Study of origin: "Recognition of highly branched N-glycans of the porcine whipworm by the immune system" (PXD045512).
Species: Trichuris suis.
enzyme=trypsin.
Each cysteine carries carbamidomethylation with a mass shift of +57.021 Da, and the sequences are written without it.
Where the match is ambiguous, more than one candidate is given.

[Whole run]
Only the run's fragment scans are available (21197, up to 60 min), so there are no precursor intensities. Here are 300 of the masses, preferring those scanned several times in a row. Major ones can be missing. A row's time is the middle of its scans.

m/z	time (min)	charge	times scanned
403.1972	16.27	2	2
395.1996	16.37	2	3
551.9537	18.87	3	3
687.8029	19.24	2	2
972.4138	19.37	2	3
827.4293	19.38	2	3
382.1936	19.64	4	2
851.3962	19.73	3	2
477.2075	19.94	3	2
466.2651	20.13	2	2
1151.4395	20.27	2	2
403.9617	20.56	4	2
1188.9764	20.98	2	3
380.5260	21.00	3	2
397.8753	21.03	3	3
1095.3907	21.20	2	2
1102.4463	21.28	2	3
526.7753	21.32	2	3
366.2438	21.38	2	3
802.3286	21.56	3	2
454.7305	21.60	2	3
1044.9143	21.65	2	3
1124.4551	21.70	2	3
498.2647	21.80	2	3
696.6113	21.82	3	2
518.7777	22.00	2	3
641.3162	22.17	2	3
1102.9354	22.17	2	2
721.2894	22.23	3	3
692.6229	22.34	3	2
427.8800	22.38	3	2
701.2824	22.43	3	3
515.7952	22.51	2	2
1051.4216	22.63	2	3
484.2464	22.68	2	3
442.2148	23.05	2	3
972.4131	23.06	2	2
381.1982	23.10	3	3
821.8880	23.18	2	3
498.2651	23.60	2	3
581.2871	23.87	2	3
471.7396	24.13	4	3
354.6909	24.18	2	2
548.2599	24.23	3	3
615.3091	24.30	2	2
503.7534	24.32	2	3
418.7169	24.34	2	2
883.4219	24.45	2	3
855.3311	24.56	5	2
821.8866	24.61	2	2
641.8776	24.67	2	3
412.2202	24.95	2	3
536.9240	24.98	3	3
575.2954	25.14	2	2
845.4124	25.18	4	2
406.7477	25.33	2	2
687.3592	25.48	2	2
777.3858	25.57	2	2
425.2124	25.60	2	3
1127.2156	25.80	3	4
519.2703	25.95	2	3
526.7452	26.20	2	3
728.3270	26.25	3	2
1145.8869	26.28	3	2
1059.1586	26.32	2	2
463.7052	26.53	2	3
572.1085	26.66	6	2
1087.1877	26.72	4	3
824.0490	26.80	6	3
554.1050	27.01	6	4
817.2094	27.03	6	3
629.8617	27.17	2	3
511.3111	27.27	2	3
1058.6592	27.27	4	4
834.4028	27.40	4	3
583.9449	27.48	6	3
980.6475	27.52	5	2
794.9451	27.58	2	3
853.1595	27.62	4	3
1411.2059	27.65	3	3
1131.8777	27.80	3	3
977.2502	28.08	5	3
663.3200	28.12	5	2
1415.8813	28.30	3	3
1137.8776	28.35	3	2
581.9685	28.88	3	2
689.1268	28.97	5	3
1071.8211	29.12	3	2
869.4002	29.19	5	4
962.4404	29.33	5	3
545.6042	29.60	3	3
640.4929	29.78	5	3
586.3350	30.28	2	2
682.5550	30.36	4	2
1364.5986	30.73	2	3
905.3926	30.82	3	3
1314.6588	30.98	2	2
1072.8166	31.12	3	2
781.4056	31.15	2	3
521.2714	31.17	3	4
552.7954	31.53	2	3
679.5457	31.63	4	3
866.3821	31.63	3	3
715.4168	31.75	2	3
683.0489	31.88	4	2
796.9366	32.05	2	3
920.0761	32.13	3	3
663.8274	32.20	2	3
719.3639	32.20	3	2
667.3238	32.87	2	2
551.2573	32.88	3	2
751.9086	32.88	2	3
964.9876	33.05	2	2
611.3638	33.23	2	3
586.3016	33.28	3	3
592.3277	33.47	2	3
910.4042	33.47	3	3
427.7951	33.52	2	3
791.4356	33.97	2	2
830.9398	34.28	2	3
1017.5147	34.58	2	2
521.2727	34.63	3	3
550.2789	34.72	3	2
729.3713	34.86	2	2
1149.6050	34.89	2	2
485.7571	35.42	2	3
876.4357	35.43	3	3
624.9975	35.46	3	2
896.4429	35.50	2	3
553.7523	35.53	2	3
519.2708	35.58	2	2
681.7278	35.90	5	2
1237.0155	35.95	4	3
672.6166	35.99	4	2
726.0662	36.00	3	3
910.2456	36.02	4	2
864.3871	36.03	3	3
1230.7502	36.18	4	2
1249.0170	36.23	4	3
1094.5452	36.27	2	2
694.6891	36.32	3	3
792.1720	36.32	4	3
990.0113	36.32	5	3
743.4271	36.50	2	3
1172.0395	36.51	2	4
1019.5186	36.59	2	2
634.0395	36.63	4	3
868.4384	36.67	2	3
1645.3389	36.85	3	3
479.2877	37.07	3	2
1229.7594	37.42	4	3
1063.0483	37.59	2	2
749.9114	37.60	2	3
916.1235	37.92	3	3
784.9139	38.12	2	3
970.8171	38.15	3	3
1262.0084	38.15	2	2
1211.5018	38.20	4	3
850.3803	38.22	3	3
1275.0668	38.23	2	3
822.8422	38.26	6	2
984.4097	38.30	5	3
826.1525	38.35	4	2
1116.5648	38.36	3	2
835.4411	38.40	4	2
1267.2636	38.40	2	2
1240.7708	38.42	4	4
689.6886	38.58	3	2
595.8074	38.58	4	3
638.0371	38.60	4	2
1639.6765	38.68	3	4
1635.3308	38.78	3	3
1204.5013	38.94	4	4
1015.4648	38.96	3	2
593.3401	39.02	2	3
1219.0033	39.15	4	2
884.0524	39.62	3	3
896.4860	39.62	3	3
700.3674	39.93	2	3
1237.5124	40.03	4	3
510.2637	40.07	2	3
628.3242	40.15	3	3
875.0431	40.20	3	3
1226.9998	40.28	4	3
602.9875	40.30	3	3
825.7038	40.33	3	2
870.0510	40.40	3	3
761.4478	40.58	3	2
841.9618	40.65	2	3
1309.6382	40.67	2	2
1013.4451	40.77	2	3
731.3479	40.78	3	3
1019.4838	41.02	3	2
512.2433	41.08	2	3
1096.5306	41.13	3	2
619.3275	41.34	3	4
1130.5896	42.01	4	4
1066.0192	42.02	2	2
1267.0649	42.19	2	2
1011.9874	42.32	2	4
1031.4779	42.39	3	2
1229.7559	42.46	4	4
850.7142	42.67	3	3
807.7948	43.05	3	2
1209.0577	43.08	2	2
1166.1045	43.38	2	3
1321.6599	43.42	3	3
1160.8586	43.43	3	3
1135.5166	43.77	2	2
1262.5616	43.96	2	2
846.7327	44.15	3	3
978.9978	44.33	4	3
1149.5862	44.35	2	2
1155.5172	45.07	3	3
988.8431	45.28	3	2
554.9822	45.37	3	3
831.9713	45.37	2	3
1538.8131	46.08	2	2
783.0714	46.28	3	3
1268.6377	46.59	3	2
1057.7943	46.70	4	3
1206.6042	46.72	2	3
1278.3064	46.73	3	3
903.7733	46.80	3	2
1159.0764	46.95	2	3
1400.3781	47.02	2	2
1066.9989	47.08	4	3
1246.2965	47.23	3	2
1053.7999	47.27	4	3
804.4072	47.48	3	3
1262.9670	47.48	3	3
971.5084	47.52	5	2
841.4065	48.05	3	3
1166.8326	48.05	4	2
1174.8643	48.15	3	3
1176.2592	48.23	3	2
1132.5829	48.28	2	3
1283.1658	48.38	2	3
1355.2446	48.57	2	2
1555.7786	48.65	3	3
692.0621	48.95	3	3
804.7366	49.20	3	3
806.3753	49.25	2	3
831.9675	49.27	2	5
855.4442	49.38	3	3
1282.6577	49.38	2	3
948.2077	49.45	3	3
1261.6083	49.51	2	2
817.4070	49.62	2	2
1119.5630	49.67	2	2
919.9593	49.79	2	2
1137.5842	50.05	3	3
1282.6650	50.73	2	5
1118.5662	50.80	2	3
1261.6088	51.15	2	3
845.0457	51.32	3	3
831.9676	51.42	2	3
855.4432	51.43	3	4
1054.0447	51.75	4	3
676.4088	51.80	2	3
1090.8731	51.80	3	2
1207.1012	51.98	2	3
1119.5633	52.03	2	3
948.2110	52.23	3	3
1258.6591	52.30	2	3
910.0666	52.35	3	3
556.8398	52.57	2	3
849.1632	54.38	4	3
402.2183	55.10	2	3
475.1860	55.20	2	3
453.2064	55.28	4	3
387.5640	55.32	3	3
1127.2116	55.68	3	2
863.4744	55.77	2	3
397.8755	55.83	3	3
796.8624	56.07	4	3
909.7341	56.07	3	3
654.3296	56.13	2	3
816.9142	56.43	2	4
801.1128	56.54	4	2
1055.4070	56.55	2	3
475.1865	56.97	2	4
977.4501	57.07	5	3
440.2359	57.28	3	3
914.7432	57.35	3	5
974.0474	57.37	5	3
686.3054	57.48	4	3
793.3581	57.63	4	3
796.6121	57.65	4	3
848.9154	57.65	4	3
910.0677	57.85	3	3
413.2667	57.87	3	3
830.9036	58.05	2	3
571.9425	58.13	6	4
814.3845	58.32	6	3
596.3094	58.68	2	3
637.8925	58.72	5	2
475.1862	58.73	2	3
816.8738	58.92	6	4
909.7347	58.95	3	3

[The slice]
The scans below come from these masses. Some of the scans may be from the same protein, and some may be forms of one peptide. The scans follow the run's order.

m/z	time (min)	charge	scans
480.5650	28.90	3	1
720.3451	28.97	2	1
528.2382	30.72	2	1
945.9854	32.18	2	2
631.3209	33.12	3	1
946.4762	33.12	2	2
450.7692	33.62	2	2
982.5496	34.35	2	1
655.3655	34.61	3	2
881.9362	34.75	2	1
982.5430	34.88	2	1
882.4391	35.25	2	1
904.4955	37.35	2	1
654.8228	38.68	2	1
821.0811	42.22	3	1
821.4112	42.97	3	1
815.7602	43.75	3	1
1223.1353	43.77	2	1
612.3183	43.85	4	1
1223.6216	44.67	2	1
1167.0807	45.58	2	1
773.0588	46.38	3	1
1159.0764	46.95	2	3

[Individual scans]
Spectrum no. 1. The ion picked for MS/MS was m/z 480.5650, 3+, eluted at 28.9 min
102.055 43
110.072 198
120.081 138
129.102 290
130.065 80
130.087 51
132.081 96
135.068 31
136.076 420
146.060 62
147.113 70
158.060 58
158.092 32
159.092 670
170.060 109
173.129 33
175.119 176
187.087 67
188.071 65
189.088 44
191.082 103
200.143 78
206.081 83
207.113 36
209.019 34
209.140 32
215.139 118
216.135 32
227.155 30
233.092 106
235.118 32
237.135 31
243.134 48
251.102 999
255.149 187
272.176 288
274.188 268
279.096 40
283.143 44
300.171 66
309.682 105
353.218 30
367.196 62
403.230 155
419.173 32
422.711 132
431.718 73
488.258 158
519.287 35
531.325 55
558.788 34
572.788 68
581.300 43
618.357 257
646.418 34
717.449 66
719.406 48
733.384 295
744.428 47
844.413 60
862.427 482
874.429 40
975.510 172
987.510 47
Proposed peptide: DYWLEDSKEVR (confident)
Source protein: phosphoenolpyruvate carboxykinase (GTP) (M513_02015, A0A085MIT4)
Ions assigned: 102.055 = imm E | 136.076 = imm Y | 158.092 = y1-NH3 | 159.092 = imm W | 175.119 = y1 | 215.139 = int(LE-CO) | 216.135 = int(SK) | 243.134 = int(LE) | 251.102 = a2 | 272.176 = int(WL-CO) | 274.188 = y2 | 279.096 = b2 | 300.171 = int(WL) | 309.682 = y5²⁺ | 367.196 = y6²⁺ | 403.230 = y3 | 422.711 = y7-H2O²⁺ | 431.718 = y7²⁺ | 488.258 = y8²⁺ | 531.325 = y4 | 572.788 = y9-NH3²⁺ | 581.300 = y9²⁺ | 618.357 = y5 | 733.384 = y6 | 844.413 = y7-H2O | 862.427 = y7 | 975.510 = y8

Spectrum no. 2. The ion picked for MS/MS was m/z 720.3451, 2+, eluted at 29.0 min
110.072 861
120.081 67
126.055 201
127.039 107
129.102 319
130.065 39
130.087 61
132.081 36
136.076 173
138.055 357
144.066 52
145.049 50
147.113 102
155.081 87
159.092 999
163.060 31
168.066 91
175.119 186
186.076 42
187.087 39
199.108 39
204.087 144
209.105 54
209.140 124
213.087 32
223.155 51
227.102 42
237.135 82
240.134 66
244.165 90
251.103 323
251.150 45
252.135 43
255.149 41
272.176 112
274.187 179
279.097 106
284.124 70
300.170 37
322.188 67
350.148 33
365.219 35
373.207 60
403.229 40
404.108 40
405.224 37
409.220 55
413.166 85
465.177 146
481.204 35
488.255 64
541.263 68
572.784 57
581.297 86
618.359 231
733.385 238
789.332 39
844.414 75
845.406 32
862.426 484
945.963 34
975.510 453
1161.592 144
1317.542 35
The same neutral mass as scan 1, in a different charge state and at about the same time. Shared peaks include scan 1's y2, y3, y5, y6, y7, y8, y8²⁺ and y9²⁺.
Proposed peptide: DYWLEDSKEVR (confident)
Source protein: phosphoenolpyruvate carboxykinase (GTP) (M513_02015, A0A085MIT4)
Ions assigned: 136.076 = imm Y | 159.092 = imm W | 175.119 = y1 | 251.103 = a2 | 272.176 = int(WL-CO) | 274.187 = y2 | 279.097 = b2 | 300.170 = int(WL) | 350.148 = int(YW) | 403.229 = y3 | 465.177 = b3 | 488.255 = y8²⁺ | 572.784 = y9-NH3²⁺ | 581.297 = y9²⁺ | 618.359 = y5 | 733.385 = y6 | 844.414 = y7-H2O | 845.406 = y7-NH3 | 862.426 = y7 | 975.510 = y8 | 1161.592 = y9

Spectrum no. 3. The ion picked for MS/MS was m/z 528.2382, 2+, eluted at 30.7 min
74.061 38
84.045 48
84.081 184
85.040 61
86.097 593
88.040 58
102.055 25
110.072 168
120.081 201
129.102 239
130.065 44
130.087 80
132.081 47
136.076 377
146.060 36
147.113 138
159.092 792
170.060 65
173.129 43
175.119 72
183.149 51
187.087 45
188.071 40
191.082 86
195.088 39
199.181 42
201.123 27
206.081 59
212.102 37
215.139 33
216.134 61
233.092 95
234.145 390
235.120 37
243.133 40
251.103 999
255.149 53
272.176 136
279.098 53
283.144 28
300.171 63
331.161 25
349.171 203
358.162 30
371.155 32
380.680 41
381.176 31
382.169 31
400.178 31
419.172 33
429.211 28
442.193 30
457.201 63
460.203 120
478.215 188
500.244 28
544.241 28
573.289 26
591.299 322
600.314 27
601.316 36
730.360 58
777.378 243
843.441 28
Relative to scan 1, the neutral mass is about 384.21 Da lighter. Shared peaks include that scan's b2. Shifted by that mass: that scan's y4 to 147.113 (y1 here), y5 to 234.145 (y2 here), y6 to 349.171 (y3 here), y7 to 478.215 (y4 here), y8 to 591.299 (y5 here).
Proposed peptide: DYWLEDSK (confident)
Source protein: phosphoenolpyruvate carboxykinase (GTP) (M513_02015, A0A085MIT4)
Ions assigned: 84.045 = imm E-H2O | 84.081 = imm K-NH3 | 86.097 = imm L/I | 88.040 = a1 | 102.055 = imm E | 129.102 = y1-H2O | 130.087 = y1-NH3 | 136.076 = imm Y | 147.113 = y1 | 159.092 = imm W | 215.139 = int(LE-CO) | 216.134 = y2-H2O | 234.145 = y2 | 243.133 = int(LE) | 251.103 = a2 | 272.176 = int(WL-CO) | 279.098 = b2 | 300.171 = int(WL) | 331.161 = y3-H2O | 349.171 = y3 | 358.162 = int(LED) | 380.680 = y6-NH3²⁺ | 429.211 = int(WLE) | 460.203 = y4-H2O | 478.215 = y4 | 544.241 = int(WLED) | 573.289 = y5-H2O | 591.299 = y5 | 777.378 = y6

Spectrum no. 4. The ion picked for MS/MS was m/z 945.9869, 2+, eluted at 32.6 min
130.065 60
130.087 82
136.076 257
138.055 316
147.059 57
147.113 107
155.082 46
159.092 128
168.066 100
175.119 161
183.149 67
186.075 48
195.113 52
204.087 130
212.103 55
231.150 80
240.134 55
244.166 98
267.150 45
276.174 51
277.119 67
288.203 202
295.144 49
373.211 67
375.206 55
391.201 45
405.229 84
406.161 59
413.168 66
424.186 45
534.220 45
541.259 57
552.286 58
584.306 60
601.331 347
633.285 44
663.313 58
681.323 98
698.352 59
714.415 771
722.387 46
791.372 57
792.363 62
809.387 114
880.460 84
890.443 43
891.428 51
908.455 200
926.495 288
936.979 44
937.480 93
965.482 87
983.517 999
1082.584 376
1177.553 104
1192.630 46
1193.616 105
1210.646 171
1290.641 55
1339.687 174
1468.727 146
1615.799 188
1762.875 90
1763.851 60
Proposed peptide: KFFEEQVGPDLPSEIR (confident)
Source protein: phosphoenolpyruvate carboxykinase (GTP) (M513_02015, A0A085MIT4)
Ions assigned: 155.082 = int(GP) | 175.119 = y1 | 267.150 = int(FF-CO) | 276.174 = b2 | 277.119 = int(FE) | 288.203 = y2 | 295.144 = int(FF) | 405.229 = b3-H2O | 406.161 = int(FEE) | 424.186 = int(FFE) | 534.220 = int(FEEQ) | 552.286 = b4 | 584.306 = y5-NH3 | 601.331 = y5 | 663.313 = b5-H2O | 681.323 = b5 | 714.415 = y6 | 791.372 = b6-H2O | 792.363 = b6-NH3 | 809.387 = b6 | 880.460 = a7 | 890.443 = b7-H2O | 891.428 = b7-NH3 | 908.455 = b7 | 926.495 = y8 | 936.979 = precursor-H2O²⁺ | 937.480 = precursor-NH3²⁺ | 965.482 = b8 | 983.517 = y9 | 1082.584 = y10 | 1177.553 = b10 | 1192.630 = y11-H2O | 1193.616 = y11-NH3 | 1210.646 = y11 | 1290.641 = b11 | 1339.687 = y12 | 1468.727 = y13 | 1615.799 = y14 | 1762.875 = y15

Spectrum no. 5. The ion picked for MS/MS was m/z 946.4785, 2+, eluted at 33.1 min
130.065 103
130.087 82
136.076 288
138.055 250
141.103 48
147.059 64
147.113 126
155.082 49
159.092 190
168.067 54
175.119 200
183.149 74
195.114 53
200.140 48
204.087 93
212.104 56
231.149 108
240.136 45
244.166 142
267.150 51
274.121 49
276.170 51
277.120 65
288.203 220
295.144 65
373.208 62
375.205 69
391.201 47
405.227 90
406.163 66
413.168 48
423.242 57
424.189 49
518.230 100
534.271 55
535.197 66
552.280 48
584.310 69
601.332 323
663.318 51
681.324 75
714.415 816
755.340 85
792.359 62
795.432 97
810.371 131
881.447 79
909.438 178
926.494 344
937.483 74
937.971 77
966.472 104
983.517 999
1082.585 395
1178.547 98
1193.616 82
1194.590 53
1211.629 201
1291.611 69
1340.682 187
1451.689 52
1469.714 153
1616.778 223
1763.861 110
Against scan 4, this peptide measures about 0.98 Da heavier. The peaks in common include scan 4's b5, y1, y2, y5, y6, y8, y9 and y10. Moved by the same mass: that scan's b6 to 810.371, b7 to 909.438, b10 to 1178.547, b11 to 1291.611, y11 to 1211.629.
Proposed peptide: KFFEEQ(deam)VGPDLPSEIR (confident)
Source protein: phosphoenolpyruvate carboxykinase (GTP) (M513_02015, A0A085MIT4)
Ions assigned: 155.082 = int(GP) | 175.119 = y1 | 267.150 = int(FF-CO) | 276.170 = b2 | 277.120 = int(FE) | 288.203 = y2 | 295.144 = int(FF) | 405.227 = b3-H2O | 406.163 = int(FEE) | 423.242 = b3 | 424.189 = int(FFE) | 534.271 = b4-H2O | 552.280 = b4 | 584.310 = y5-NH3 | 601.332 = y5 | 663.318 = b5-H2O | 681.324 = b5 | 714.415 = y6 | 792.359 = b6-H2O | 810.371 = b6 | 881.447 = a7 | 909.438 = b7 | 926.494 = y8 | 937.483 = precursor-H2O²⁺ | 937.971 = precursor-NH3²⁺ | 983.517 = y9 | 1082.585 = y10 | 1178.547 = b10 | 1193.616 = y11-H2O | 1194.590 = y11-NH3 | 1211.629 = y11 | 1291.611 = b11 | 1340.682 = y12 | 1451.689 = y13-H2O | 1469.714 = y13 | 1616.778 = y14 | 1763.861 = y15

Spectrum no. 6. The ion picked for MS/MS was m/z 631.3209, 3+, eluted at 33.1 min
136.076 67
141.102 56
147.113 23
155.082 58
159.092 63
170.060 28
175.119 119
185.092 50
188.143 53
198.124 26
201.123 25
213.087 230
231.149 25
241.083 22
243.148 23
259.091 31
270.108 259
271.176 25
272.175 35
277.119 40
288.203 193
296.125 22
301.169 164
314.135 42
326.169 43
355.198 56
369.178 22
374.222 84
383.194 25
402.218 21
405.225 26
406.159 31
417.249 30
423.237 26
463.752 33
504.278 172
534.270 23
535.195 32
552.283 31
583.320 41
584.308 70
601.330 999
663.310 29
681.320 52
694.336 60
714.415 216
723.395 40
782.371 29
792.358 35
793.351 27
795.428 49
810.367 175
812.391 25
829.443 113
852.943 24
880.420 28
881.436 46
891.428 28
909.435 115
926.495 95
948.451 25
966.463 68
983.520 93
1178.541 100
Same neutral mass as scan 5, at another charge and at about the same time. The peaks in common include that scan's b7, b10, y1, y2, y5, y6, y8 and y9.
Proposed peptide: KFFEEQ(deam)VGPDLPSEIR (confident)
Source protein: phosphoenolpyruvate carboxykinase (GTP) (M513_02015, A0A085MIT4)
Ions assigned: 155.082 = int(GP) | 175.119 = y1 | 185.092 = int(PS) | 213.087 = int(PD) | 241.083 = int(EE-H2O) | 259.091 = int(EE) | 270.108 = int(GPD) | 271.176 = y2-NH3 | 277.119 = int(FE) | 288.203 = y2 | 296.125 = int(PSE-H2O) | 301.169 = y5²⁺ | 314.135 = int(PSE) | 326.169 = int(PDL) | 369.178 = int(VGPD) | 383.194 = int(Q(deam)VGP) | 405.225 = b3-H2O | 406.159 = int(FEE) | 417.249 = y3 | 423.237 = b3 | 463.752 = y8²⁺ | 504.278 = y4 | 534.270 = b4-H2O | 552.283 = b4 | 583.320 = y5-H2O | 584.308 = y5-NH3 | 601.330 = y5 | 663.310 = b5-H2O | 681.320 = b5 | 714.415 = y6 | 782.371 = a6 | 792.358 = b6-H2O | 810.367 = b6 | 829.443 = y7 | 881.436 = a7 | 891.428 = b7-H2O | 909.435 = b7 | 926.495 = y8 | 948.451 = b8-H2O | 966.463 = b8 | 983.520 = y9 | 1178.541 = b10

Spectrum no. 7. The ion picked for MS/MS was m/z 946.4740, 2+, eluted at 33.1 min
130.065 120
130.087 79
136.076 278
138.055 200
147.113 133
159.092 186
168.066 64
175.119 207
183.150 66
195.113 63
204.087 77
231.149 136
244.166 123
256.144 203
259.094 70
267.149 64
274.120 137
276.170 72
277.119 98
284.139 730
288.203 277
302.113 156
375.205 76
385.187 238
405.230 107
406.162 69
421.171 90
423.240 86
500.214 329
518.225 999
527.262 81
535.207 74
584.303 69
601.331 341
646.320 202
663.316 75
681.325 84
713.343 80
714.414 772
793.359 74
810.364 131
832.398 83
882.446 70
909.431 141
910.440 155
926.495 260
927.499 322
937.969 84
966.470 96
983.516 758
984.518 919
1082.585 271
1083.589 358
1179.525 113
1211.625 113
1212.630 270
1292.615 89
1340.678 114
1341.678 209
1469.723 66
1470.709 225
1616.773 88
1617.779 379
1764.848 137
Same neutral mass as scan 6, at another charge and at about the same time. Shared peaks include that scan's b7, b8, y1, y2, y5, y6, y8 and y9.
Proposed peptide: KFFEEQ(deam)VGPDLPSEIR (confident)
Source protein: phosphoenolpyruvate carboxykinase (GTP) (M513_02015, A0A085MIT4)
Ions assigned: 175.119 = y1 | 276.170 = b2 | 288.203 = y2 | 405.230 = b3-H2O | 406.162 = int(FEE) | 423.240 = b3 | 535.207 = int(FEEQ(deam)) | 584.303 = y5-NH3 | 601.331 = y5 | 646.320 = b11²⁺ | 663.316 = b5-H2O | 681.325 = b5 | 714.414 = y6 | 810.364 = b6 | 909.431 = b7 | 910.440 = b7 13C | 926.495 = y8 | 937.969 = precursor-NH3²⁺ | 966.470 = b8 | 983.516 = y9 | 984.518 = y9 13C | 1082.585 = y10 | 1083.589 = y10 13C | 1211.625 = y11 | 1340.678 = y12 | 1469.723 = y13 | 1616.773 = y14

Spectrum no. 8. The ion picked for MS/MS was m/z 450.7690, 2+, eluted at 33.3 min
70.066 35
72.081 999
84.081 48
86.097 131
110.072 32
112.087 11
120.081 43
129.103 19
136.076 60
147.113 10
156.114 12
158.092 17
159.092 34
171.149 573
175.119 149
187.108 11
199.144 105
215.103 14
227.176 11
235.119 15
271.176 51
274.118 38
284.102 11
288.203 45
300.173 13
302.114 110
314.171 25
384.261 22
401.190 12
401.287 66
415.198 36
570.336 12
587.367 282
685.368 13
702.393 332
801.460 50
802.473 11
Proposed peptide: VVDWILR (confident)
Source protein: phosphoenolpyruvate carboxykinase (GTP) (M513_02015, A0A085MIT4)
Ions assigned: 72.081 = imm V | 86.097 = imm L/I | 112.087 = imm R-NH3 | 158.092 = y1-NH3 | 159.092 = imm W | 171.149 = a2 | 175.119 = y1 | 187.108 = int(VD-CO) | 199.144 = b2 | 215.103 = int(VD) | 227.176 = int(IL) | 271.176 = y2-NH3 | 274.118 = int(DW-CO) | 288.203 = y2 | 300.173 = int(WI) | 302.114 = int(DW) | 314.171 = b3 | 384.261 = y3-NH3 | 401.287 = y3 | 415.198 = int(DWI) | 570.336 = y4-NH3 | 587.367 = y4 | 685.368 = y5-NH3 | 702.393 = y5 | 801.460 = y6

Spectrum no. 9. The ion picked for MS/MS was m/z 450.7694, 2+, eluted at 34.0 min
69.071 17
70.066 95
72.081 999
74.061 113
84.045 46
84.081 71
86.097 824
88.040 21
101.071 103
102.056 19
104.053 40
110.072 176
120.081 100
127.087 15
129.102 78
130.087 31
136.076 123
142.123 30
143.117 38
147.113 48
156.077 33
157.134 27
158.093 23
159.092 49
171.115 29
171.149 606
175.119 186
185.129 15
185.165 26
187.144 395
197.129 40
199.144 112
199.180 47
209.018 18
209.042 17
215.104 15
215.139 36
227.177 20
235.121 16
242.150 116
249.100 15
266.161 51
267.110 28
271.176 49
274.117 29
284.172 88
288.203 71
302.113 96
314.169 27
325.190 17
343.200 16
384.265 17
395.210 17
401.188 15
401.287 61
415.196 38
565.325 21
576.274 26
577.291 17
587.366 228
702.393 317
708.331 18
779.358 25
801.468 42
The same precursor as scan 8. Shared peaks include that scan's b2, b3, y1, y2, y3, y4, y5 and y6.
Proposed peptide: VVDWILR (confident)
Source protein: phosphoenolpyruvate carboxykinase (GTP) (M513_02015, A0A085MIT4)
Ions assigned: 72.081 = imm V | 86.097 = imm L/I | 88.040 = imm D | 158.093 = y1-NH3 | 159.092 = imm W | 171.149 = a2 | 175.119 = y1 | 199.144 = b2 | 199.180 = int(IL-CO) | 215.104 = int(VD) | 227.177 = int(IL) | 271.176 = y2-NH3 | 274.117 = int(DW-CO) | 288.203 = y2 | 302.113 = int(DW) | 314.169 = b3 | 384.265 = y3-NH3 | 401.287 = y3 | 415.196 = int(DWI) | 587.366 = y4 | 702.393 = y5 | 801.468 = y6

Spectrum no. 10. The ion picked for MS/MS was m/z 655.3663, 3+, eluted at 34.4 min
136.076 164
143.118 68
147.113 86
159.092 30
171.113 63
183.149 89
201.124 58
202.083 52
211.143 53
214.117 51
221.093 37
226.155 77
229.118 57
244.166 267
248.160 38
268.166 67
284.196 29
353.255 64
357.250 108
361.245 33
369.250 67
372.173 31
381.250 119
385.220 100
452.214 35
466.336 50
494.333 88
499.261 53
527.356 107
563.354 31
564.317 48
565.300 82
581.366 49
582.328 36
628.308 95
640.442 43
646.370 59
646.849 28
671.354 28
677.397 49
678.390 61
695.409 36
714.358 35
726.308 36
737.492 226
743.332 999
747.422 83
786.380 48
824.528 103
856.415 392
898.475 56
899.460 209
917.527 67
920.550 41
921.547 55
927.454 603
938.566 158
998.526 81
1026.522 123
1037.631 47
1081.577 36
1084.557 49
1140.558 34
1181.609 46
Proposed peptide: RLDNEDIAVNSPIGLLPK (confident)
Source protein: phosphoenolpyruvate carboxykinase (GTP) (M513_02015, A0A085MIT4)
Ions assigned: 143.118 = int(AV-CO) | 147.113 = y1 | 171.113 = int(AV) | 183.149 = int(PI-CO) | 201.124 = int(LD-CO) | 202.083 = int(NS) | 211.143 = int(PI) | 214.117 = int(VN) | 229.118 = int(LD) | 244.166 = y2 | 268.166 = int(PIG) | 284.196 = int(IAV) | 357.250 = y3 | 369.250 = y7²⁺ | 372.173 = b6²⁺ | 381.250 = int(PIGL) | 385.220 = b3 | 494.333 = int(PIGLL) | 499.261 = b4 | 527.356 = y5 | 628.308 = b5 | 640.442 = y6 | 726.308 = b6-NH3 | 737.492 = y7 | 743.332 = b6 | 824.528 = y8 | 856.415 = b7 | 899.460 = a8 | 920.550 = y9-H2O | 921.547 = y9-NH3 | 927.454 = b8 | 938.566 = y9 | 998.526 = a9 | 1026.522 = b9 | 1037.631 = y10 | 1140.558 = b10
Likely also present: KPWALTFSFGR, charge 2, m/z 655.36; its peaks: 226.155 = b2 | 714.358 = y6 | 898.475 = y8 | 1084.557 = y9 | 1181.609 = y10

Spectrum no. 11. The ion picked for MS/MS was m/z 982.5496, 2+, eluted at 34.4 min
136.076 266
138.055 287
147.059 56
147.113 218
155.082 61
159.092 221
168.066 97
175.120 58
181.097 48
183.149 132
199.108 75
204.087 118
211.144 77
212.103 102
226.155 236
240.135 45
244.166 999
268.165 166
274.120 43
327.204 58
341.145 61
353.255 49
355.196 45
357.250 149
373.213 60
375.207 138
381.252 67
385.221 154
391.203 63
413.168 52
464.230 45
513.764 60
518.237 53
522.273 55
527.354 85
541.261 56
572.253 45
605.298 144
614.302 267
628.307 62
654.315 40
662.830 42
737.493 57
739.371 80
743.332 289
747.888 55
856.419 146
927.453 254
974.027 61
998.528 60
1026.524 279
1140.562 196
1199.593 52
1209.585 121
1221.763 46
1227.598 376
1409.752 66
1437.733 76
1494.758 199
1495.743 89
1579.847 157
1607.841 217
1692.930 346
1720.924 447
Same neutral mass as scan 10, at another charge and at about the same time. The peaks in common include scan 10's b8, b9, b10, y1, y2, y3, y5 and y7.
Proposed peptide: RLDNEDIAVNSPIGLLPK (fairly confident)
Source protein: phosphoenolpyruvate carboxykinase (GTP) (M513_02015, A0A085MIT4)
Ions assigned: 147.113 = y1 | 183.149 = int(PI-CO) | 211.144 = int(PI) | 226.155 = y2-H2O | 244.166 = y2 | 268.165 = int(PIG) | 355.196 = int(SPIG) | 357.250 = y3 | 381.252 = int(PIGL) | 385.221 = b3 | 513.764 = b9²⁺ | 527.354 = y5 | 605.298 = b11-H2O²⁺ | 614.302 = b11²⁺ | 628.307 = b5 | 654.315 = b12-NH3²⁺ | 662.830 = b12²⁺ | 737.493 = y7 | 739.371 = b14-NH3²⁺ | 743.332 = b6 | 747.888 = b14²⁺ | 856.419 = b7 | 927.453 = b8 | 974.027 = precursor-NH3²⁺ | 998.528 = a9 | 1026.524 = b9 | 1140.562 = b10 | 1209.585 = b11-H2O | 1221.763 = y12 | 1227.598 = b11 | 1437.733 = b13 | 1494.758 = b14 | 1579.847 = a15 | 1607.841 = b15 | 1692.930 = a16 | 1720.924 = b16

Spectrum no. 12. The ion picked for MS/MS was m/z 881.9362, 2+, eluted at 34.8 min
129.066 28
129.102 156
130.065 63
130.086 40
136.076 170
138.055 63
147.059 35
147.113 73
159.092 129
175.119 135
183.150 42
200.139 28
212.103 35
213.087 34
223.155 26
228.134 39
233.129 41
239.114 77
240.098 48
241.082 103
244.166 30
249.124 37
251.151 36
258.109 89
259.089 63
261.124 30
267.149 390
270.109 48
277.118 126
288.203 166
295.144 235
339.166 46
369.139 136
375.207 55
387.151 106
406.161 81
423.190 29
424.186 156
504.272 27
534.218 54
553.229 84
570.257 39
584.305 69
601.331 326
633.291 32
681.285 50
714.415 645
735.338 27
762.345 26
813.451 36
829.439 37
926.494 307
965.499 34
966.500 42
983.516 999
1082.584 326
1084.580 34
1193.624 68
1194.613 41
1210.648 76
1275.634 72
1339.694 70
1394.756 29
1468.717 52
Against scan 4, this peptide measures about 128.10 Da lighter. Shared peaks include that scan's y5, y6, y8, y9, y10, y11, y12 and y13. Moved by the same mass: scan 4's b4 to 424.186 (b3 here), b5 to 553.229 (b4 here), b6 to 681.285 (b5 here).
Proposed peptide: FFEEQVGPDLPSEIR (confident)
Source protein: phosphoenolpyruvate carboxykinase (GTP) (M513_02015, A0A085MIT4)
Ions assigned: 175.119 = y1 | 200.139 = int(QV-CO) | 213.087 = int(PD) | 228.134 = int(QV) | 240.098 = int(EQ-H2O) | 249.124 = int(FE-CO) | 258.109 = int(EQ) | 267.149 = a2 | 270.109 = int(GPD) | 277.118 = int(FE) | 288.203 = y2 | 295.144 = b2 | 369.139 = int(EEQ-H2O) | 387.151 = int(EEQ) | 406.161 = int(FEE) | 424.186 = b3 | 504.272 = y4 | 534.218 = int(FEEQ) | 553.229 = b4 | 584.305 = y5-NH3 | 601.331 = y5 | 681.285 = b5 | 714.415 = y6 | 762.345 = b6-H2O | 829.439 = y7 | 926.494 = y8 | 965.499 = y9-H2O | 983.516 = y9 | 1082.584 = y10 | 1193.624 = y11-NH3 | 1210.648 = y11 | 1339.694 = y12 | 1468.717 = y13

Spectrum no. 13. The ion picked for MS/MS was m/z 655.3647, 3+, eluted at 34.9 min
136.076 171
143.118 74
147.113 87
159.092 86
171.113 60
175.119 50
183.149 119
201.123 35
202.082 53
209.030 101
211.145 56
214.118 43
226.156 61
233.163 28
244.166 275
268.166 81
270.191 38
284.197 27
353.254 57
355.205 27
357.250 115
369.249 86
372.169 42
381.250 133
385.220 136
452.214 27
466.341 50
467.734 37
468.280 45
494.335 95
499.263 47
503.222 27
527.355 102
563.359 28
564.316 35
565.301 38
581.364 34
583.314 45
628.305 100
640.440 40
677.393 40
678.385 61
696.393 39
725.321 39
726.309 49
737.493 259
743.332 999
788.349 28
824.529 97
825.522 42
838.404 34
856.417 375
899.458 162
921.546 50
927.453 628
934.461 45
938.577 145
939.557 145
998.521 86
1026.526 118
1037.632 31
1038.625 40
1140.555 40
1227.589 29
Same precursor as scan 10. Recurring here: that scan's y3, y5, y6, y7, y7²⁺, y8, y9 and y10.
Proposed peptide: RLDNEDIAVNSPIGLLPK (confident)
Source protein: phosphoenolpyruvate carboxykinase (GTP) (M513_02015, A0A085MIT4)
Ions assigned: 143.118 = int(AV-CO) | 147.113 = y1 | 171.113 = int(AV) | 183.149 = int(PI-CO) | 202.082 = int(NS) | 211.145 = int(PI) | 214.118 = int(VN) | 226.156 = y2-H2O | 244.166 = y2 | 268.166 = int(PIG) | 270.191 = b2 | 284.197 = int(IAV) | 357.250 = y3 | 369.249 = y7²⁺ | 372.169 = b6²⁺ | 381.250 = int(PIGL) | 385.220 = b3 | 494.335 = int(PIGLL) | 499.263 = b4 | 527.355 = y5 | 628.305 = b5 | 640.440 = y6 | 725.321 = b6-H2O | 726.309 = b6-NH3 | 737.493 = y7 | 743.332 = b6 | 824.529 = y8 | 838.404 = b7-H2O | 856.417 = b7 | 899.458 = a8 | 921.546 = y9-NH3 | 927.453 = b8 | 938.577 = y9 | 998.521 = a9 | 1026.526 = b9 | 1037.632 = y10 | 1140.555 = b10 | 1227.589 = b11

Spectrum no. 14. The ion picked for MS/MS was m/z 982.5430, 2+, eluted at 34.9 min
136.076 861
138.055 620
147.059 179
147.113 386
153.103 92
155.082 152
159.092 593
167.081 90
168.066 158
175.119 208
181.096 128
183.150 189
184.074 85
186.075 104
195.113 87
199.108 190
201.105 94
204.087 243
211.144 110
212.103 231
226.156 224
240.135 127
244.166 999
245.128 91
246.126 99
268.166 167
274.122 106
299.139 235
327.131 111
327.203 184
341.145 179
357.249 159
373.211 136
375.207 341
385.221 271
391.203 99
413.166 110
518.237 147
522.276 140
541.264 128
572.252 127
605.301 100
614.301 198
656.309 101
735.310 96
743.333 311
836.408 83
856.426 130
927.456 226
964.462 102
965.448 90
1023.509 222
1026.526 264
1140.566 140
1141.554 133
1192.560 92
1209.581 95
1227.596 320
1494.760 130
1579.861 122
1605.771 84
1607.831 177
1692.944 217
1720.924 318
Same neutral mass as scan 13, at another charge and at about the same time. Recurring here: that scan's b7, b8, b9, b10, b11, y1, y2 and y3.
Proposed peptide: RLDNEDIAVNSPIGLLPK (confident)
Source protein: phosphoenolpyruvate carboxykinase (GTP) (M513_02015, A0A085MIT4)
Ions assigned: 147.113 = y1 | 226.156 = y2-H2O | 244.166 = y2 | 268.166 = int(PIG) | 357.249 = y3 | 385.221 = b3 | 605.301 = b11-H2O²⁺ | 614.301 = b11²⁺ | 743.333 = b6 | 856.426 = b7 | 927.456 = b8 | 1026.526 = b9 | 1140.566 = b10 | 1209.581 = b11-H2O | 1227.596 = b11 | 1494.760 = b14 | 1579.861 = y15 | 1607.831 = b15 | 1720.924 = b16

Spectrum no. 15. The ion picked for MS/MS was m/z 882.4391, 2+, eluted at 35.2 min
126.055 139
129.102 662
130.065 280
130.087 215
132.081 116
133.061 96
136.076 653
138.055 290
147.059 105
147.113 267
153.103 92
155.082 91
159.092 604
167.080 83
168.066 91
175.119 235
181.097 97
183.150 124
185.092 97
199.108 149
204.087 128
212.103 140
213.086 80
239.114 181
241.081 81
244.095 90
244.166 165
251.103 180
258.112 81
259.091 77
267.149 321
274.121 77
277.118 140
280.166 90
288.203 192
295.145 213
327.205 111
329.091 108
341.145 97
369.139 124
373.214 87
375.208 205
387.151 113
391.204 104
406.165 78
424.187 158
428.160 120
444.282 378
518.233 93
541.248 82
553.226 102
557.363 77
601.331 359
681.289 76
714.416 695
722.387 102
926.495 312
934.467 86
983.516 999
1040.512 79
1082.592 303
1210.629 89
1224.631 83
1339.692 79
Proposed peptide: FFEEQVGPDLPSEIR isolated at M+1 (confident)
Source protein: phosphoenolpyruvate carboxykinase (GTP) (M513_02015, A0A085MIT4)
Ions assigned: 175.119 = y1 | 267.149 = a2 | 288.203 = y2 | 295.145 = b2 | 369.139 = int(EEQ-H2O) | 387.151 = int(EEQ) | 406.165 = int(FEE) | 424.187 = b3 | 553.226 = b4 | 601.331 = y5 | 681.289 = b5 | 714.416 = y6 | 926.495 = y8 | 983.516 = y9 | 1082.592 = y10 | 1339.692 = y12

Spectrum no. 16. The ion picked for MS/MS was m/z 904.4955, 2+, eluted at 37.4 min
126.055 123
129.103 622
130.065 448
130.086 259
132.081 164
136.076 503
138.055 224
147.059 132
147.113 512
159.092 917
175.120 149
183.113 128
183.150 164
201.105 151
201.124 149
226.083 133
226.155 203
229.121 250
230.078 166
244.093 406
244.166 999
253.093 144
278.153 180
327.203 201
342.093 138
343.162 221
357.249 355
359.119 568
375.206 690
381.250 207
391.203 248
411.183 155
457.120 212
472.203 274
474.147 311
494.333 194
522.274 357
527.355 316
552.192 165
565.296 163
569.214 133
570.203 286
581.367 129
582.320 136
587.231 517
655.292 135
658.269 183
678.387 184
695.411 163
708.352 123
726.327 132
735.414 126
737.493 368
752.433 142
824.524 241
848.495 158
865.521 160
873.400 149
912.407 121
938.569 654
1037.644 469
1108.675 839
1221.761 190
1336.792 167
Against scan 14, the neutral mass is about 156.10 Da lighter. The peaks in common include scan 14's y1, y2 and y3. Moved by the same mass: that scan's b3 to 229.121 (b2 here), b6 to 587.231 (b5 here).
Proposed peptide: LDNEDIAVNSPIGLLPK (confident)
Source protein: phosphoenolpyruvate carboxykinase (GTP) (M513_02015, A0A085MIT4)
Ions assigned: 129.103 = y1-H2O | 130.086 = y1-NH3 | 147.113 = y1 | 201.124 = a2 | 226.083 = int(NE-H2O) | 226.155 = y2-H2O | 229.121 = b2 | 230.078 = int(DN) | 244.093 = int(NE) | 244.166 = y2 | 343.162 = b3 | 357.249 = y3 | 359.119 = int(DNE) | 381.250 = int(PIGL) | 472.203 = b4 | 474.147 = int(DNED) | 494.333 = int(PIGLL) | 527.355 = y5 | 569.214 = b5-H2O | 570.203 = b5-NH3 | 587.231 = b5 | 737.493 = y7 | 824.524 = y8 | 938.569 = y9 | 1037.644 = y10 | 1108.675 = y11 | 1221.761 = y12 | 1336.792 = y13

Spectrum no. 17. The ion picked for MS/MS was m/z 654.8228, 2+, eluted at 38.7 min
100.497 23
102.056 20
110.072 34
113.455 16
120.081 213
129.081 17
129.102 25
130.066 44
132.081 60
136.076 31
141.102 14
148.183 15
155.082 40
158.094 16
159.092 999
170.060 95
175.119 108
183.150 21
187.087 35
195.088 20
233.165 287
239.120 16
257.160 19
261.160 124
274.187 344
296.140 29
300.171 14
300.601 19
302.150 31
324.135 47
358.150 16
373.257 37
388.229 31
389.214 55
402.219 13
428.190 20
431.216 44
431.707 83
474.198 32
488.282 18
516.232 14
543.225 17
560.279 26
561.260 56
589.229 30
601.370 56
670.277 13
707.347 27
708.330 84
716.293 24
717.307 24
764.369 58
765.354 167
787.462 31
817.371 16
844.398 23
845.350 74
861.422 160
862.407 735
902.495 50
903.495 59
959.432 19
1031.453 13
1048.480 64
Proposed peptide: FLWPGFGDN(deam)VR (confident)
Source protein: phosphoenolpyruvate carboxykinase (GTP) (M513_02015, A0A085MIT4)
Ions assigned: 120.081 = imm F | 155.082 = int(PG) | 158.094 = y1-NH3 | 159.092 = imm W | 175.119 = y1 | 233.165 = a2 | 257.160 = y2-NH3 | 261.160 = b2 | 274.187 = y2 | 300.171 = int(LW) | 302.150 = int(PGF) | 389.214 = y3 | 431.707 = y8²⁺ | 474.198 = int(PGFGD) | 516.232 = y9-NH3²⁺ | 561.260 = y5 | 589.229 = int(PGFGDN(deam)) | 708.330 = y6 | 765.354 = y7 | 844.398 = y8-H2O | 862.407 = y8 | 1031.453 = y9-NH3 | 1048.480 = y9

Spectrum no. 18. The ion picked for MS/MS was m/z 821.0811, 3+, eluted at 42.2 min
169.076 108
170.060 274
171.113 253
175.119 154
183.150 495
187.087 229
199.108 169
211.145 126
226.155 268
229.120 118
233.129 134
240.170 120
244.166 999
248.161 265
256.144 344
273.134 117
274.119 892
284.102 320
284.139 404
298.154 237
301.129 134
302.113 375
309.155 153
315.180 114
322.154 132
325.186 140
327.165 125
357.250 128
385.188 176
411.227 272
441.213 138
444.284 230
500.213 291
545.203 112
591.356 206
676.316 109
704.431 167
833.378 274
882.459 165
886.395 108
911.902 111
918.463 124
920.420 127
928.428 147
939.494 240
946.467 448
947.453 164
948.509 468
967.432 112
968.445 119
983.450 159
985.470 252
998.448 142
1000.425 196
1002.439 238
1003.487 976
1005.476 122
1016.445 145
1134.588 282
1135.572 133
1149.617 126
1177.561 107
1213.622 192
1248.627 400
Proposed peptide: KGTINM(ox)DGLGPINWDELFSLPK (fairly confident)
Source protein: phosphoenolpyruvate carboxykinase (GTP) (M513_02015, A0A085MIT4)
Ions assigned: 226.155 = y2-H2O | 244.166 = y2 | 325.186 = int(PIN) | 357.250 = y3 | 444.284 = y4 | 545.203 = int(NWDE) | 591.356 = y5 | 704.431 = y6 | 833.378 = b8 | 939.494 = b10-CH4SO | 946.467 = b9 | 948.509 = y8 | 985.470 = b10-H2O | 1003.487 = b10 | 1134.588 = y9 | 1213.622 = b12 | 1248.627 = y10

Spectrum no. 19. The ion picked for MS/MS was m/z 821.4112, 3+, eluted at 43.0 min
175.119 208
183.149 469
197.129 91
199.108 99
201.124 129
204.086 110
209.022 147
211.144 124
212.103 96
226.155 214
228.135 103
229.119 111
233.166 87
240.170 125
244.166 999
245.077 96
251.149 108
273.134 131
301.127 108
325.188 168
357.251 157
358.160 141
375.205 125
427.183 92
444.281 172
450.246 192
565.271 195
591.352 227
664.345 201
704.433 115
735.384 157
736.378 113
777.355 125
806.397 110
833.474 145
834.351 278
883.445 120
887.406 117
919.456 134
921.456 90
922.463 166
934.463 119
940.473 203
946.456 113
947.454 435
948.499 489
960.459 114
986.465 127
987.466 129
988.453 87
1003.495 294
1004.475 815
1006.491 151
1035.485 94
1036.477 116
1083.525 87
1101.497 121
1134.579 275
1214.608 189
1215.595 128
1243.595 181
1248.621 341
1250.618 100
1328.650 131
Relative to scan 18, this peptide measures about 0.99 Da heavier. Recurring here: scan 18's y2, y3, y4, y5, y6, y8, y9 and y10. Shifted by that mass: scan 18's b8 to 834.351, b9 to 947.454, b10 to 1004.475, b12 to 1214.608.
Proposed peptide: KGTIN(deam)M(ox)DGLGPINWDELFSLPK (fairly confident)
Source protein: phosphoenolpyruvate carboxykinase (GTP) (M513_02015, A0A085MIT4)
Ions assigned: 183.149 = int(PI-CO) | 201.124 = int(SL) | 211.144 = int(PI) | 226.155 = y2-H2O | 228.135 = int(IN) | 229.119 = int(IN(deam)) | 244.166 = y2 | 245.077 = int(DE) | 273.134 = int(NW-CO) | 301.127 = int(NW) | 325.188 = int(PIN) | 357.251 = y3 | 358.160 = int(DEL) | 444.281 = y4 | 591.352 = y5 | 704.433 = y6 | 777.355 = b7 | 833.474 = y7 | 834.351 = b8 | 919.456 = a9 | 940.473 = b10-CH4SO | 947.454 = b9 | 948.499 = y8 | 986.465 = b10-H2O | 987.466 = b10-H2O 13C | 1004.475 = b10 | 1083.525 = b11-H2O | 1134.579 = y9 | 1214.608 = b12 | 1248.621 = y10 | 1328.650 = b13

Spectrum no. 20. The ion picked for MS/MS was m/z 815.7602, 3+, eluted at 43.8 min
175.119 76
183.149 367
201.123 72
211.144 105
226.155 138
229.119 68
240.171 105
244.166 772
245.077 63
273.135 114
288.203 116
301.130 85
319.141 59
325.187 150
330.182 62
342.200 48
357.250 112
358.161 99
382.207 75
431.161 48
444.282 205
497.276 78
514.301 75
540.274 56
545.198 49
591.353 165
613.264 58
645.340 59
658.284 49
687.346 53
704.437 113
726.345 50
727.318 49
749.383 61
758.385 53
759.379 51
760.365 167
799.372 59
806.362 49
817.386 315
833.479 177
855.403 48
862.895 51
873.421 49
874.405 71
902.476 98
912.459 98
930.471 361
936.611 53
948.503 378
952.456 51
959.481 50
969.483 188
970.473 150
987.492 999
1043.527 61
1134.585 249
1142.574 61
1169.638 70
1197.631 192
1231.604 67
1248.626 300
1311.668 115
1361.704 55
Against scan 18, the neutral mass is about 15.96 Da lighter. Recurring here: that scan's y2, y3, y4, y5, y6, y8, y9 and y10.
Proposed peptide: KGTINMDGLGPINWDELFSLPK (fairly confident)
Source protein: phosphoenolpyruvate carboxykinase (GTP) (M513_02015, A0A085MIT4)
Ions assigned: 183.149 = int(PI-CO) | 201.123 = int(SL) | 211.144 = int(PI) | 226.155 = y2-H2O | 244.166 = y2 | 245.077 = int(DE) | 273.135 = int(NW-CO) | 301.130 = int(NW) | 325.187 = int(PIN) | 357.250 = y3 | 358.161 = int(DEL) | 382.207 = int(GPIN) | 444.282 = y4 | 497.276 = b5-NH3 | 514.301 = b5 | 545.198 = int(NWDE) | 591.353 = y5 | 645.340 = b6 | 704.437 = y6 | 749.383 = b14²⁺ | 760.365 = b7 | 799.372 = b8-H2O | 817.386 = b8 | 833.479 = y7 | 862.895 = b16-NH3²⁺ | 902.476 = a9 | 912.459 = b9-H2O | 930.471 = b9 | 948.503 = y8 | 969.483 = b10-H2O | 970.473 = b10-NH3 | 987.492 = b10 | 1134.585 = y9 | 1169.638 = a12 | 1197.631 = b12 | 1231.604 = y10-NH3 | 1248.626 = y10 | 1311.668 = b13 | 1361.704 = y11

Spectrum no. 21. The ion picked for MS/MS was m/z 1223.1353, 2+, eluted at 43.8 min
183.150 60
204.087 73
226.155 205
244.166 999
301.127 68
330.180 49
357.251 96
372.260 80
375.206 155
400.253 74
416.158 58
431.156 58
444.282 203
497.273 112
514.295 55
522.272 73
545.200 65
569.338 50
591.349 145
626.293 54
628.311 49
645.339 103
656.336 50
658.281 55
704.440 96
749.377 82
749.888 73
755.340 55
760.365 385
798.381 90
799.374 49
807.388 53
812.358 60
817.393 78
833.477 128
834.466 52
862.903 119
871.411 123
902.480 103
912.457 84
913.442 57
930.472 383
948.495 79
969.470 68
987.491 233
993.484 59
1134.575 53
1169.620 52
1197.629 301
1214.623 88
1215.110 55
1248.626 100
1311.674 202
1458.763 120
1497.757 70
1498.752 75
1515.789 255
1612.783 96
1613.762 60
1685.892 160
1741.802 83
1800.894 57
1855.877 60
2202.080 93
Same neutral mass as scan 20, at another charge and at about the same time. Shared peaks include scan 20's y3, y4, y5, y6, y7, y8, y9 and y10.
Proposed peptide: KGTINMDGLGPINWDELFSLPK (fairly confident)
Source protein: phosphoenolpyruvate carboxykinase (GTP) (M513_02015, A0A085MIT4)
Ions assigned: 226.155 = y2-H2O | 244.166 = y2 | 357.251 = y3 | 372.260 = a4 | 400.253 = b4 | 416.158 = int(NWD) | 431.156 = int(WDE) | 444.282 = y4 | 497.273 = b5-NH3 | 514.295 = b5 | 545.200 = int(NWDE) | 591.349 = y5 | 626.293 = int(PINWD) | 628.311 = b6-NH3 | 645.339 = b6 | 656.336 = b13²⁺ | 704.440 = y6 | 749.377 = b14²⁺ | 749.888 = y13-NH3²⁺ | 755.340 = int(PINWDE) | 760.365 = b7 | 798.381 = b15-NH3²⁺ | 799.374 = b8-H2O | 817.393 = b8 | 833.477 = y7 | 862.903 = b16-NH3²⁺ | 871.411 = b16²⁺ | 902.480 = a9 | 912.457 = b9-H2O | 913.442 = b9-NH3 | 930.472 = b9 | 948.495 = y8 | 969.470 = b10-H2O | 987.491 = b10 | 1134.575 = y9 | 1197.629 = b12 | 1214.623 = precursor-NH3²⁺ | 1248.626 = y10 | 1311.674 = b13 | 1458.763 = y12 | 1497.757 = b14 | 1498.752 = y13-NH3 | 1515.789 = y13 | 1612.783 = b15 | 1685.892 = y15 | 1741.802 = b16 | 1800.894 = y16 | 2202.080 = b20

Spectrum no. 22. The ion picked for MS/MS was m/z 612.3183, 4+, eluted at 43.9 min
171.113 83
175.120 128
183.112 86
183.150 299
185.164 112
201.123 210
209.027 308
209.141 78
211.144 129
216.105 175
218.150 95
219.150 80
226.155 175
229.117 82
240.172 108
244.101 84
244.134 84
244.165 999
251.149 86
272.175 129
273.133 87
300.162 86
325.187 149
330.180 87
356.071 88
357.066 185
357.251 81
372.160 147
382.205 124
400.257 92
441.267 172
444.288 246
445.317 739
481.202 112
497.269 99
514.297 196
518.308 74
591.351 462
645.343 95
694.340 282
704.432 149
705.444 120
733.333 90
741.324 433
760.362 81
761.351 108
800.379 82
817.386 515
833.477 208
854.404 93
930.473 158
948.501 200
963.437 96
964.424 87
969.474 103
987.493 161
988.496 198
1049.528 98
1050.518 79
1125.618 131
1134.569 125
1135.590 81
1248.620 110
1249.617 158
Proposed peptide: KGTINMDGLGPINWDELFSLPK isolated at M+1 (fairly confident)
Source protein: phosphoenolpyruvate carboxykinase (GTP) (M513_02015, A0A085MIT4)
Ions assigned: 226.155 = y2-H2O | 244.165 = y2 | 325.187 = int(PIN) | 357.251 = y3 | 382.205 = int(GPIN) | 400.257 = b4 | 444.288 = y4 | 497.269 = b5-NH3 | 514.297 = b5 | 591.351 = y5 | 645.343 = b6 | 704.432 = y6 | 760.362 = b7 | 817.386 = b8 | 833.477 = y7 | 930.473 = b9 | 948.501 = y8 | 969.474 = b10-H2O | 987.493 = b10 | 988.496 = b10 13C | 1134.569 = y9 | 1248.620 = y10 | 1249.617 = y10 13C

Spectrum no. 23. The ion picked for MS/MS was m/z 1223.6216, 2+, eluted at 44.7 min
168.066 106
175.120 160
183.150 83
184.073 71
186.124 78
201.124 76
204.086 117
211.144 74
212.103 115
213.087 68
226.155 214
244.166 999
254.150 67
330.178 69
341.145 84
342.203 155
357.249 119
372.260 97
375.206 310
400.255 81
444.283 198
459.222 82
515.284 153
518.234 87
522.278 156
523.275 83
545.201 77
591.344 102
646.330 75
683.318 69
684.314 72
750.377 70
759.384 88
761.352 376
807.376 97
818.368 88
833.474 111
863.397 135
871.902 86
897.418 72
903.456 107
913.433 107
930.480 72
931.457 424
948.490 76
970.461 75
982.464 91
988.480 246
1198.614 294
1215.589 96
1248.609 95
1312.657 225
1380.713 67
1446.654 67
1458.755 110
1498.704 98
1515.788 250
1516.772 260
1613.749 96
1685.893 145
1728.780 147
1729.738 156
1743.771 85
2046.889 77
Against scan 20, this peptide measures about 0.97 Da heavier. Shared peaks include scan 20's y2, y3, y4, y5, y7, y8 and y10. Shifted by that mass: that scan's b5 to 515.284, b7 to 761.352, b8 to 818.368, b9 to 931.457, b10 to 988.480.
Proposed peptide: KGTIN(deam)MDGLGPINWDELFSLPK (confident)
Source protein: phosphoenolpyruvate carboxykinase (GTP) (M513_02015, A0A085MIT4)
Ions assigned: 183.150 = int(PI-CO) | 186.124 = b2 | 201.124 = int(SL) | 211.144 = int(PI) | 226.155 = y2-H2O | 244.166 = y2 | 357.249 = y3 | 372.260 = a4 | 400.255 = b4 | 444.283 = y4 | 515.284 = b5 | 545.201 = int(NWDE) | 591.344 = y5 | 646.330 = b6 | 761.352 = b7 | 807.376 = b15²⁺ | 818.368 = b8 | 833.474 = y7 | 863.397 = b16-NH3²⁺ | 871.902 = b16²⁺ | 903.456 = a9 | 913.433 = b9-H2O | 930.480 = y8-H2O | 931.457 = b9 | 948.490 = y8 | 970.461 = b10-H2O | 988.480 = b10 | 1198.614 = b12 | 1248.609 = y10 | 1312.657 = b13 | 1458.755 = y12 | 1515.788 = y13 | 1613.749 = b15 | 1685.893 = y15

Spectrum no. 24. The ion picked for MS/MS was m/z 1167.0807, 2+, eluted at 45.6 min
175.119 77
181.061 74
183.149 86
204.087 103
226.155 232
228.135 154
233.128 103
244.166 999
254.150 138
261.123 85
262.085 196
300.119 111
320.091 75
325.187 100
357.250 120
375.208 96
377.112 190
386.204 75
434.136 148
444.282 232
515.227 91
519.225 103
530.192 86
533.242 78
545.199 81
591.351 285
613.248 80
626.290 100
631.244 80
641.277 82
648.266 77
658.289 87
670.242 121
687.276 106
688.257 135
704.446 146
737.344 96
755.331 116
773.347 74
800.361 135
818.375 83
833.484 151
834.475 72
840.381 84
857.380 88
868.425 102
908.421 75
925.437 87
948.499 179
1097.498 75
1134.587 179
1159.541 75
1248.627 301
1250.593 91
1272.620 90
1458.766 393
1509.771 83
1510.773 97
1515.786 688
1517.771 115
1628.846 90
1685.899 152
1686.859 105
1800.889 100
Against scan 18, this peptide measures about 128.07 Da lighter. The peaks in common include scan 18's y2, y3, y4, y5, y8, y9 and y10. Shifted by that mass: scan 18's b9 to 818.375 (b8 here).
Proposed peptide: GTINM(ox)DGLGPINWDELFSLPK (confident)
Source protein: phosphoenolpyruvate carboxykinase (GTP) (M513_02015, A0A085MIT4)
Ions assigned: 226.155 = y2-H2O | 228.135 = int(IN) | 244.166 = y2 | 254.150 = b3-H2O | 262.085 = int(NM(ox)) | 320.091 = int(M(ox)DG) | 325.187 = int(PIN) | 357.250 = y3 | 377.112 = int(NM(ox)D) | 386.204 = b4 | 434.136 = int(NM(ox)DG) | 444.282 = y4 | 515.227 = b5-H2O | 533.242 = b5 | 545.199 = int(NWDE) | 591.351 = y5 | 626.290 = int(PINWD) | 631.244 = b6-NH3 | 648.266 = b6 | 687.276 = b7-H2O | 688.257 = b7-NH3 | 800.361 = b8-H2O | 818.375 = b8 | 833.484 = y7 | 857.380 = b9-H2O | 948.499 = y8 | 1134.587 = y9 | 1248.627 = y10 | 1458.766 = y12 | 1515.786 = y13 | 1685.899 = y15

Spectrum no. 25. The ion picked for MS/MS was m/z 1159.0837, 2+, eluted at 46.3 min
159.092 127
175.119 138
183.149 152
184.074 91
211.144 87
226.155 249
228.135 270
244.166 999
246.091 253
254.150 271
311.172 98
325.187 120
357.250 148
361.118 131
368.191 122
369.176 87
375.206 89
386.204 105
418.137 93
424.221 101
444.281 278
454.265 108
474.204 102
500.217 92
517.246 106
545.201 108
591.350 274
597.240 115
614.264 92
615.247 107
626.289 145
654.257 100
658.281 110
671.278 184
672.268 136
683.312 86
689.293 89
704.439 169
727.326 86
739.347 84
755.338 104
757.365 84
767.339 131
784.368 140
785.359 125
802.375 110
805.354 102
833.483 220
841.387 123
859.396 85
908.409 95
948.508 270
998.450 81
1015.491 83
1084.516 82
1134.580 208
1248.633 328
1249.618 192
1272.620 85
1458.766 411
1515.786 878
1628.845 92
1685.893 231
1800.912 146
Compared with scan 24, the neutral mass is about 15.99 Da lighter. Shared peaks include scan 24's y5, y7, y8, y9, y10, y12, y13 and y15. Moved by the same mass: that scan's b5 to 517.246, b8 to 802.375.
Proposed peptide: GTINMDGLGPINWDELFSLPK (confident)
Source protein: phosphoenolpyruvate carboxykinase (GTP) (M513_02015, A0A085MIT4)
Ions assigned: 159.092 = imm W | 183.149 = int(PI-CO) | 211.144 = int(PI) | 226.155 = y2-H2O | 228.135 = int(IN) | 244.166 = y2 | 246.091 = int(NM) | 254.150 = b3-H2O | 325.187 = int(PIN) | 357.250 = y3 | 361.118 = int(NMD) | 368.191 = b4-H2O | 369.176 = b4-NH3 | 386.204 = b4 | 418.137 = int(NMDG) | 444.281 = y4 | 474.204 = int(INMD) | 500.217 = b5-NH3 | 517.246 = b5 | 545.201 = int(NWDE) | 591.350 = y5 | 614.264 = b6-H2O | 615.247 = b6-NH3 | 671.278 = b7-H2O | 672.268 = b7-NH3 | 689.293 = b7 | 704.439 = y6 | 755.338 = int(PINWDE) | 784.368 = b8-H2O | 785.359 = b8-NH3 | 802.375 = b8 | 833.483 = y7 | 841.387 = b9-H2O | 859.396 = b9 | 948.508 = y8 | 1134.580 = y9 | 1248.633 = y10 | 1458.766 = y12 | 1515.786 = y13 | 1685.893 = y15 | 1800.912 = y16

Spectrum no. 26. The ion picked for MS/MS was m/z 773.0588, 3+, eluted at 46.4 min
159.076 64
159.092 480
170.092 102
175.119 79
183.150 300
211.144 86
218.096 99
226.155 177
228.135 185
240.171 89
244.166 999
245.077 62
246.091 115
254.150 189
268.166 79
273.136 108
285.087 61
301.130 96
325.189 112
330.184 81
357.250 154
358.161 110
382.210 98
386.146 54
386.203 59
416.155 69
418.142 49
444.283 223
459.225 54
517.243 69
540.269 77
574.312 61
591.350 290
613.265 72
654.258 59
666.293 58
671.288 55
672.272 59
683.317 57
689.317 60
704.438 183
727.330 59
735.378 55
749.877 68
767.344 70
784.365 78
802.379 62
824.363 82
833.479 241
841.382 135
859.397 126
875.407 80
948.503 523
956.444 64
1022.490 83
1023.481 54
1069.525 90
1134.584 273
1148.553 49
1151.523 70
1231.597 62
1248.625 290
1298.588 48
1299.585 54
Same neutral mass as scan 25, in a different charge state and at about the same time. The peaks in common include that scan's y3, y4, y5, y6, y7, y8, y9 and y10.
Proposed peptide: GTINMDGLGPINWDELFSLPK (confident)
Source protein: phosphoenolpyruvate carboxykinase (GTP) (M513_02015, A0A085MIT4)
Ions assigned: 159.076 = b2 | 159.092 = imm W | 183.150 = int(PI-CO) | 211.144 = int(PI) | 218.096 = int(NM-CO) | 226.155 = y2-H2O | 228.135 = int(IN) | 244.166 = y2 | 245.077 = int(DE) | 246.091 = int(NM) | 254.150 = b3-H2O | 268.166 = int(LGP) | 273.136 = int(NW-CO) | 301.130 = int(NW) | 325.189 = int(PIN) | 357.250 = y3 | 358.161 = int(DEL) | 382.210 = int(GPIN) | 386.203 = b4 | 416.155 = int(NWD) | 418.142 = int(NMDG) | 444.283 = y4 | 517.243 = b5 | 591.350 = y5 | 671.288 = b7-H2O | 672.272 = b7-NH3 | 704.438 = y6 | 749.877 = y13-NH3²⁺ | 784.365 = b8-H2O | 802.379 = b8 | 833.479 = y7 | 841.382 = b9-H2O | 859.397 = b9 | 948.503 = y8 | 956.444 = b10 | 1134.584 = y9 | 1231.597 = y10-NH3 | 1248.625 = y10

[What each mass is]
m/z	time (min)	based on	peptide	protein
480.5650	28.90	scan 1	DYWLEDSKEVR	phosphoenolpyruvate carboxykinase (GTP) (A0A085MIT4)
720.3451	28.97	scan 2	DYWLEDSKEVR	phosphoenolpyruvate carboxykinase (GTP) (A0A085MIT4)
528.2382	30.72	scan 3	DYWLEDSK	phosphoenolpyruvate carboxykinase (GTP) (A0A085MIT4)
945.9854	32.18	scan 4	KFFEEQVGPDLPSEIR	phosphoenolpyruvate carboxykinase (GTP) (A0A085MIT4)
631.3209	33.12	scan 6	KFFEEQ(deam)VGPDLPSEIR	phosphoenolpyruvate carboxykinase (GTP) (A0A085MIT4)
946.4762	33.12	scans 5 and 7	KFFEEQ(deam)VGPDLPSEIR	phosphoenolpyruvate carboxykinase (GTP) (A0A085MIT4)
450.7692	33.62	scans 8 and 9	VVDWILR	phosphoenolpyruvate carboxykinase (GTP) (A0A085MIT4)
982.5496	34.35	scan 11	RLDNEDIAVNSPIGLLPK	phosphoenolpyruvate carboxykinase (GTP) (A0A085MIT4)
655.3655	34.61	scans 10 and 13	RLDNEDIAVNSPIGLLPK	phosphoenolpyruvate carboxykinase (GTP) (A0A085MIT4)
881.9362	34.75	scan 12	FFEEQVGPDLPSEIR	phosphoenolpyruvate carboxykinase (GTP) (A0A085MIT4)
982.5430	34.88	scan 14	RLDNEDIAVNSPIGLLPK	phosphoenolpyruvate carboxykinase (GTP) (A0A085MIT4)
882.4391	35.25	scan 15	FFEEQVGPDLPSEIR isolated at M+1	phosphoenolpyruvate carboxykinase (GTP) (A0A085MIT4)
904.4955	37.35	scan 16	LDNEDIAVNSPIGLLPK	phosphoenolpyruvate carboxykinase (GTP) (A0A085MIT4)
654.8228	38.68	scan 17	FLWPGFGDN(deam)VR	phosphoenolpyruvate carboxykinase (GTP) (A0A085MIT4)
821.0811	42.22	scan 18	KGTINM(ox)DGLGPINWDELFSLPK	phosphoenolpyruvate carboxykinase (GTP) (A0A085MIT4)
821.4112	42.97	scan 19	KGTIN(deam)M(ox)DGLGPINWDELFSLPK	phosphoenolpyruvate carboxykinase (GTP) (A0A085MIT4)
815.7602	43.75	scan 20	KGTINMDGLGPINWDELFSLPK	phosphoenolpyruvate carboxykinase (GTP) (A0A085MIT4)
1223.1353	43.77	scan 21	KGTINMDGLGPINWDELFSLPK	phosphoenolpyruvate carboxykinase (GTP) (A0A085MIT4)
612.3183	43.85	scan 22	KGTINMDGLGPINWDELFSLPK isolated at M+1	phosphoenolpyruvate carboxykinase (GTP) (A0A085MIT4)
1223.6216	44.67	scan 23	KGTIN(deam)MDGLGPINWDELFSLPK	phosphoenolpyruvate carboxykinase (GTP) (A0A085MIT4)
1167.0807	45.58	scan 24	GTINM(ox)DGLGPINWDELFSLPK	phosphoenolpyruvate carboxykinase (GTP) (A0A085MIT4)
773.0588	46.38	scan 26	GTINMDGLGPINWDELFSLPK	phosphoenolpyruvate carboxykinase (GTP) (A0A085MIT4)
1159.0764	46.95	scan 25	GTINMDGLGPINWDELFSLPK	phosphoenolpyruvate carboxykinase (GTP) (A0A085MIT4)

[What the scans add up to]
- Scans 1, 2, 3, 4, 5, 6, 7, 8, 9, 10, 11, 12, 13, 14, 15, 16, 17, 18, 19, 20, 21, 22, 23, 24, 25 and 26: 10 peptides of phosphoenolpyruvate carboxykinase (GTP) (M513_02015, A0A085MIT4). These scans cover residues 558-642 of its 655 residues.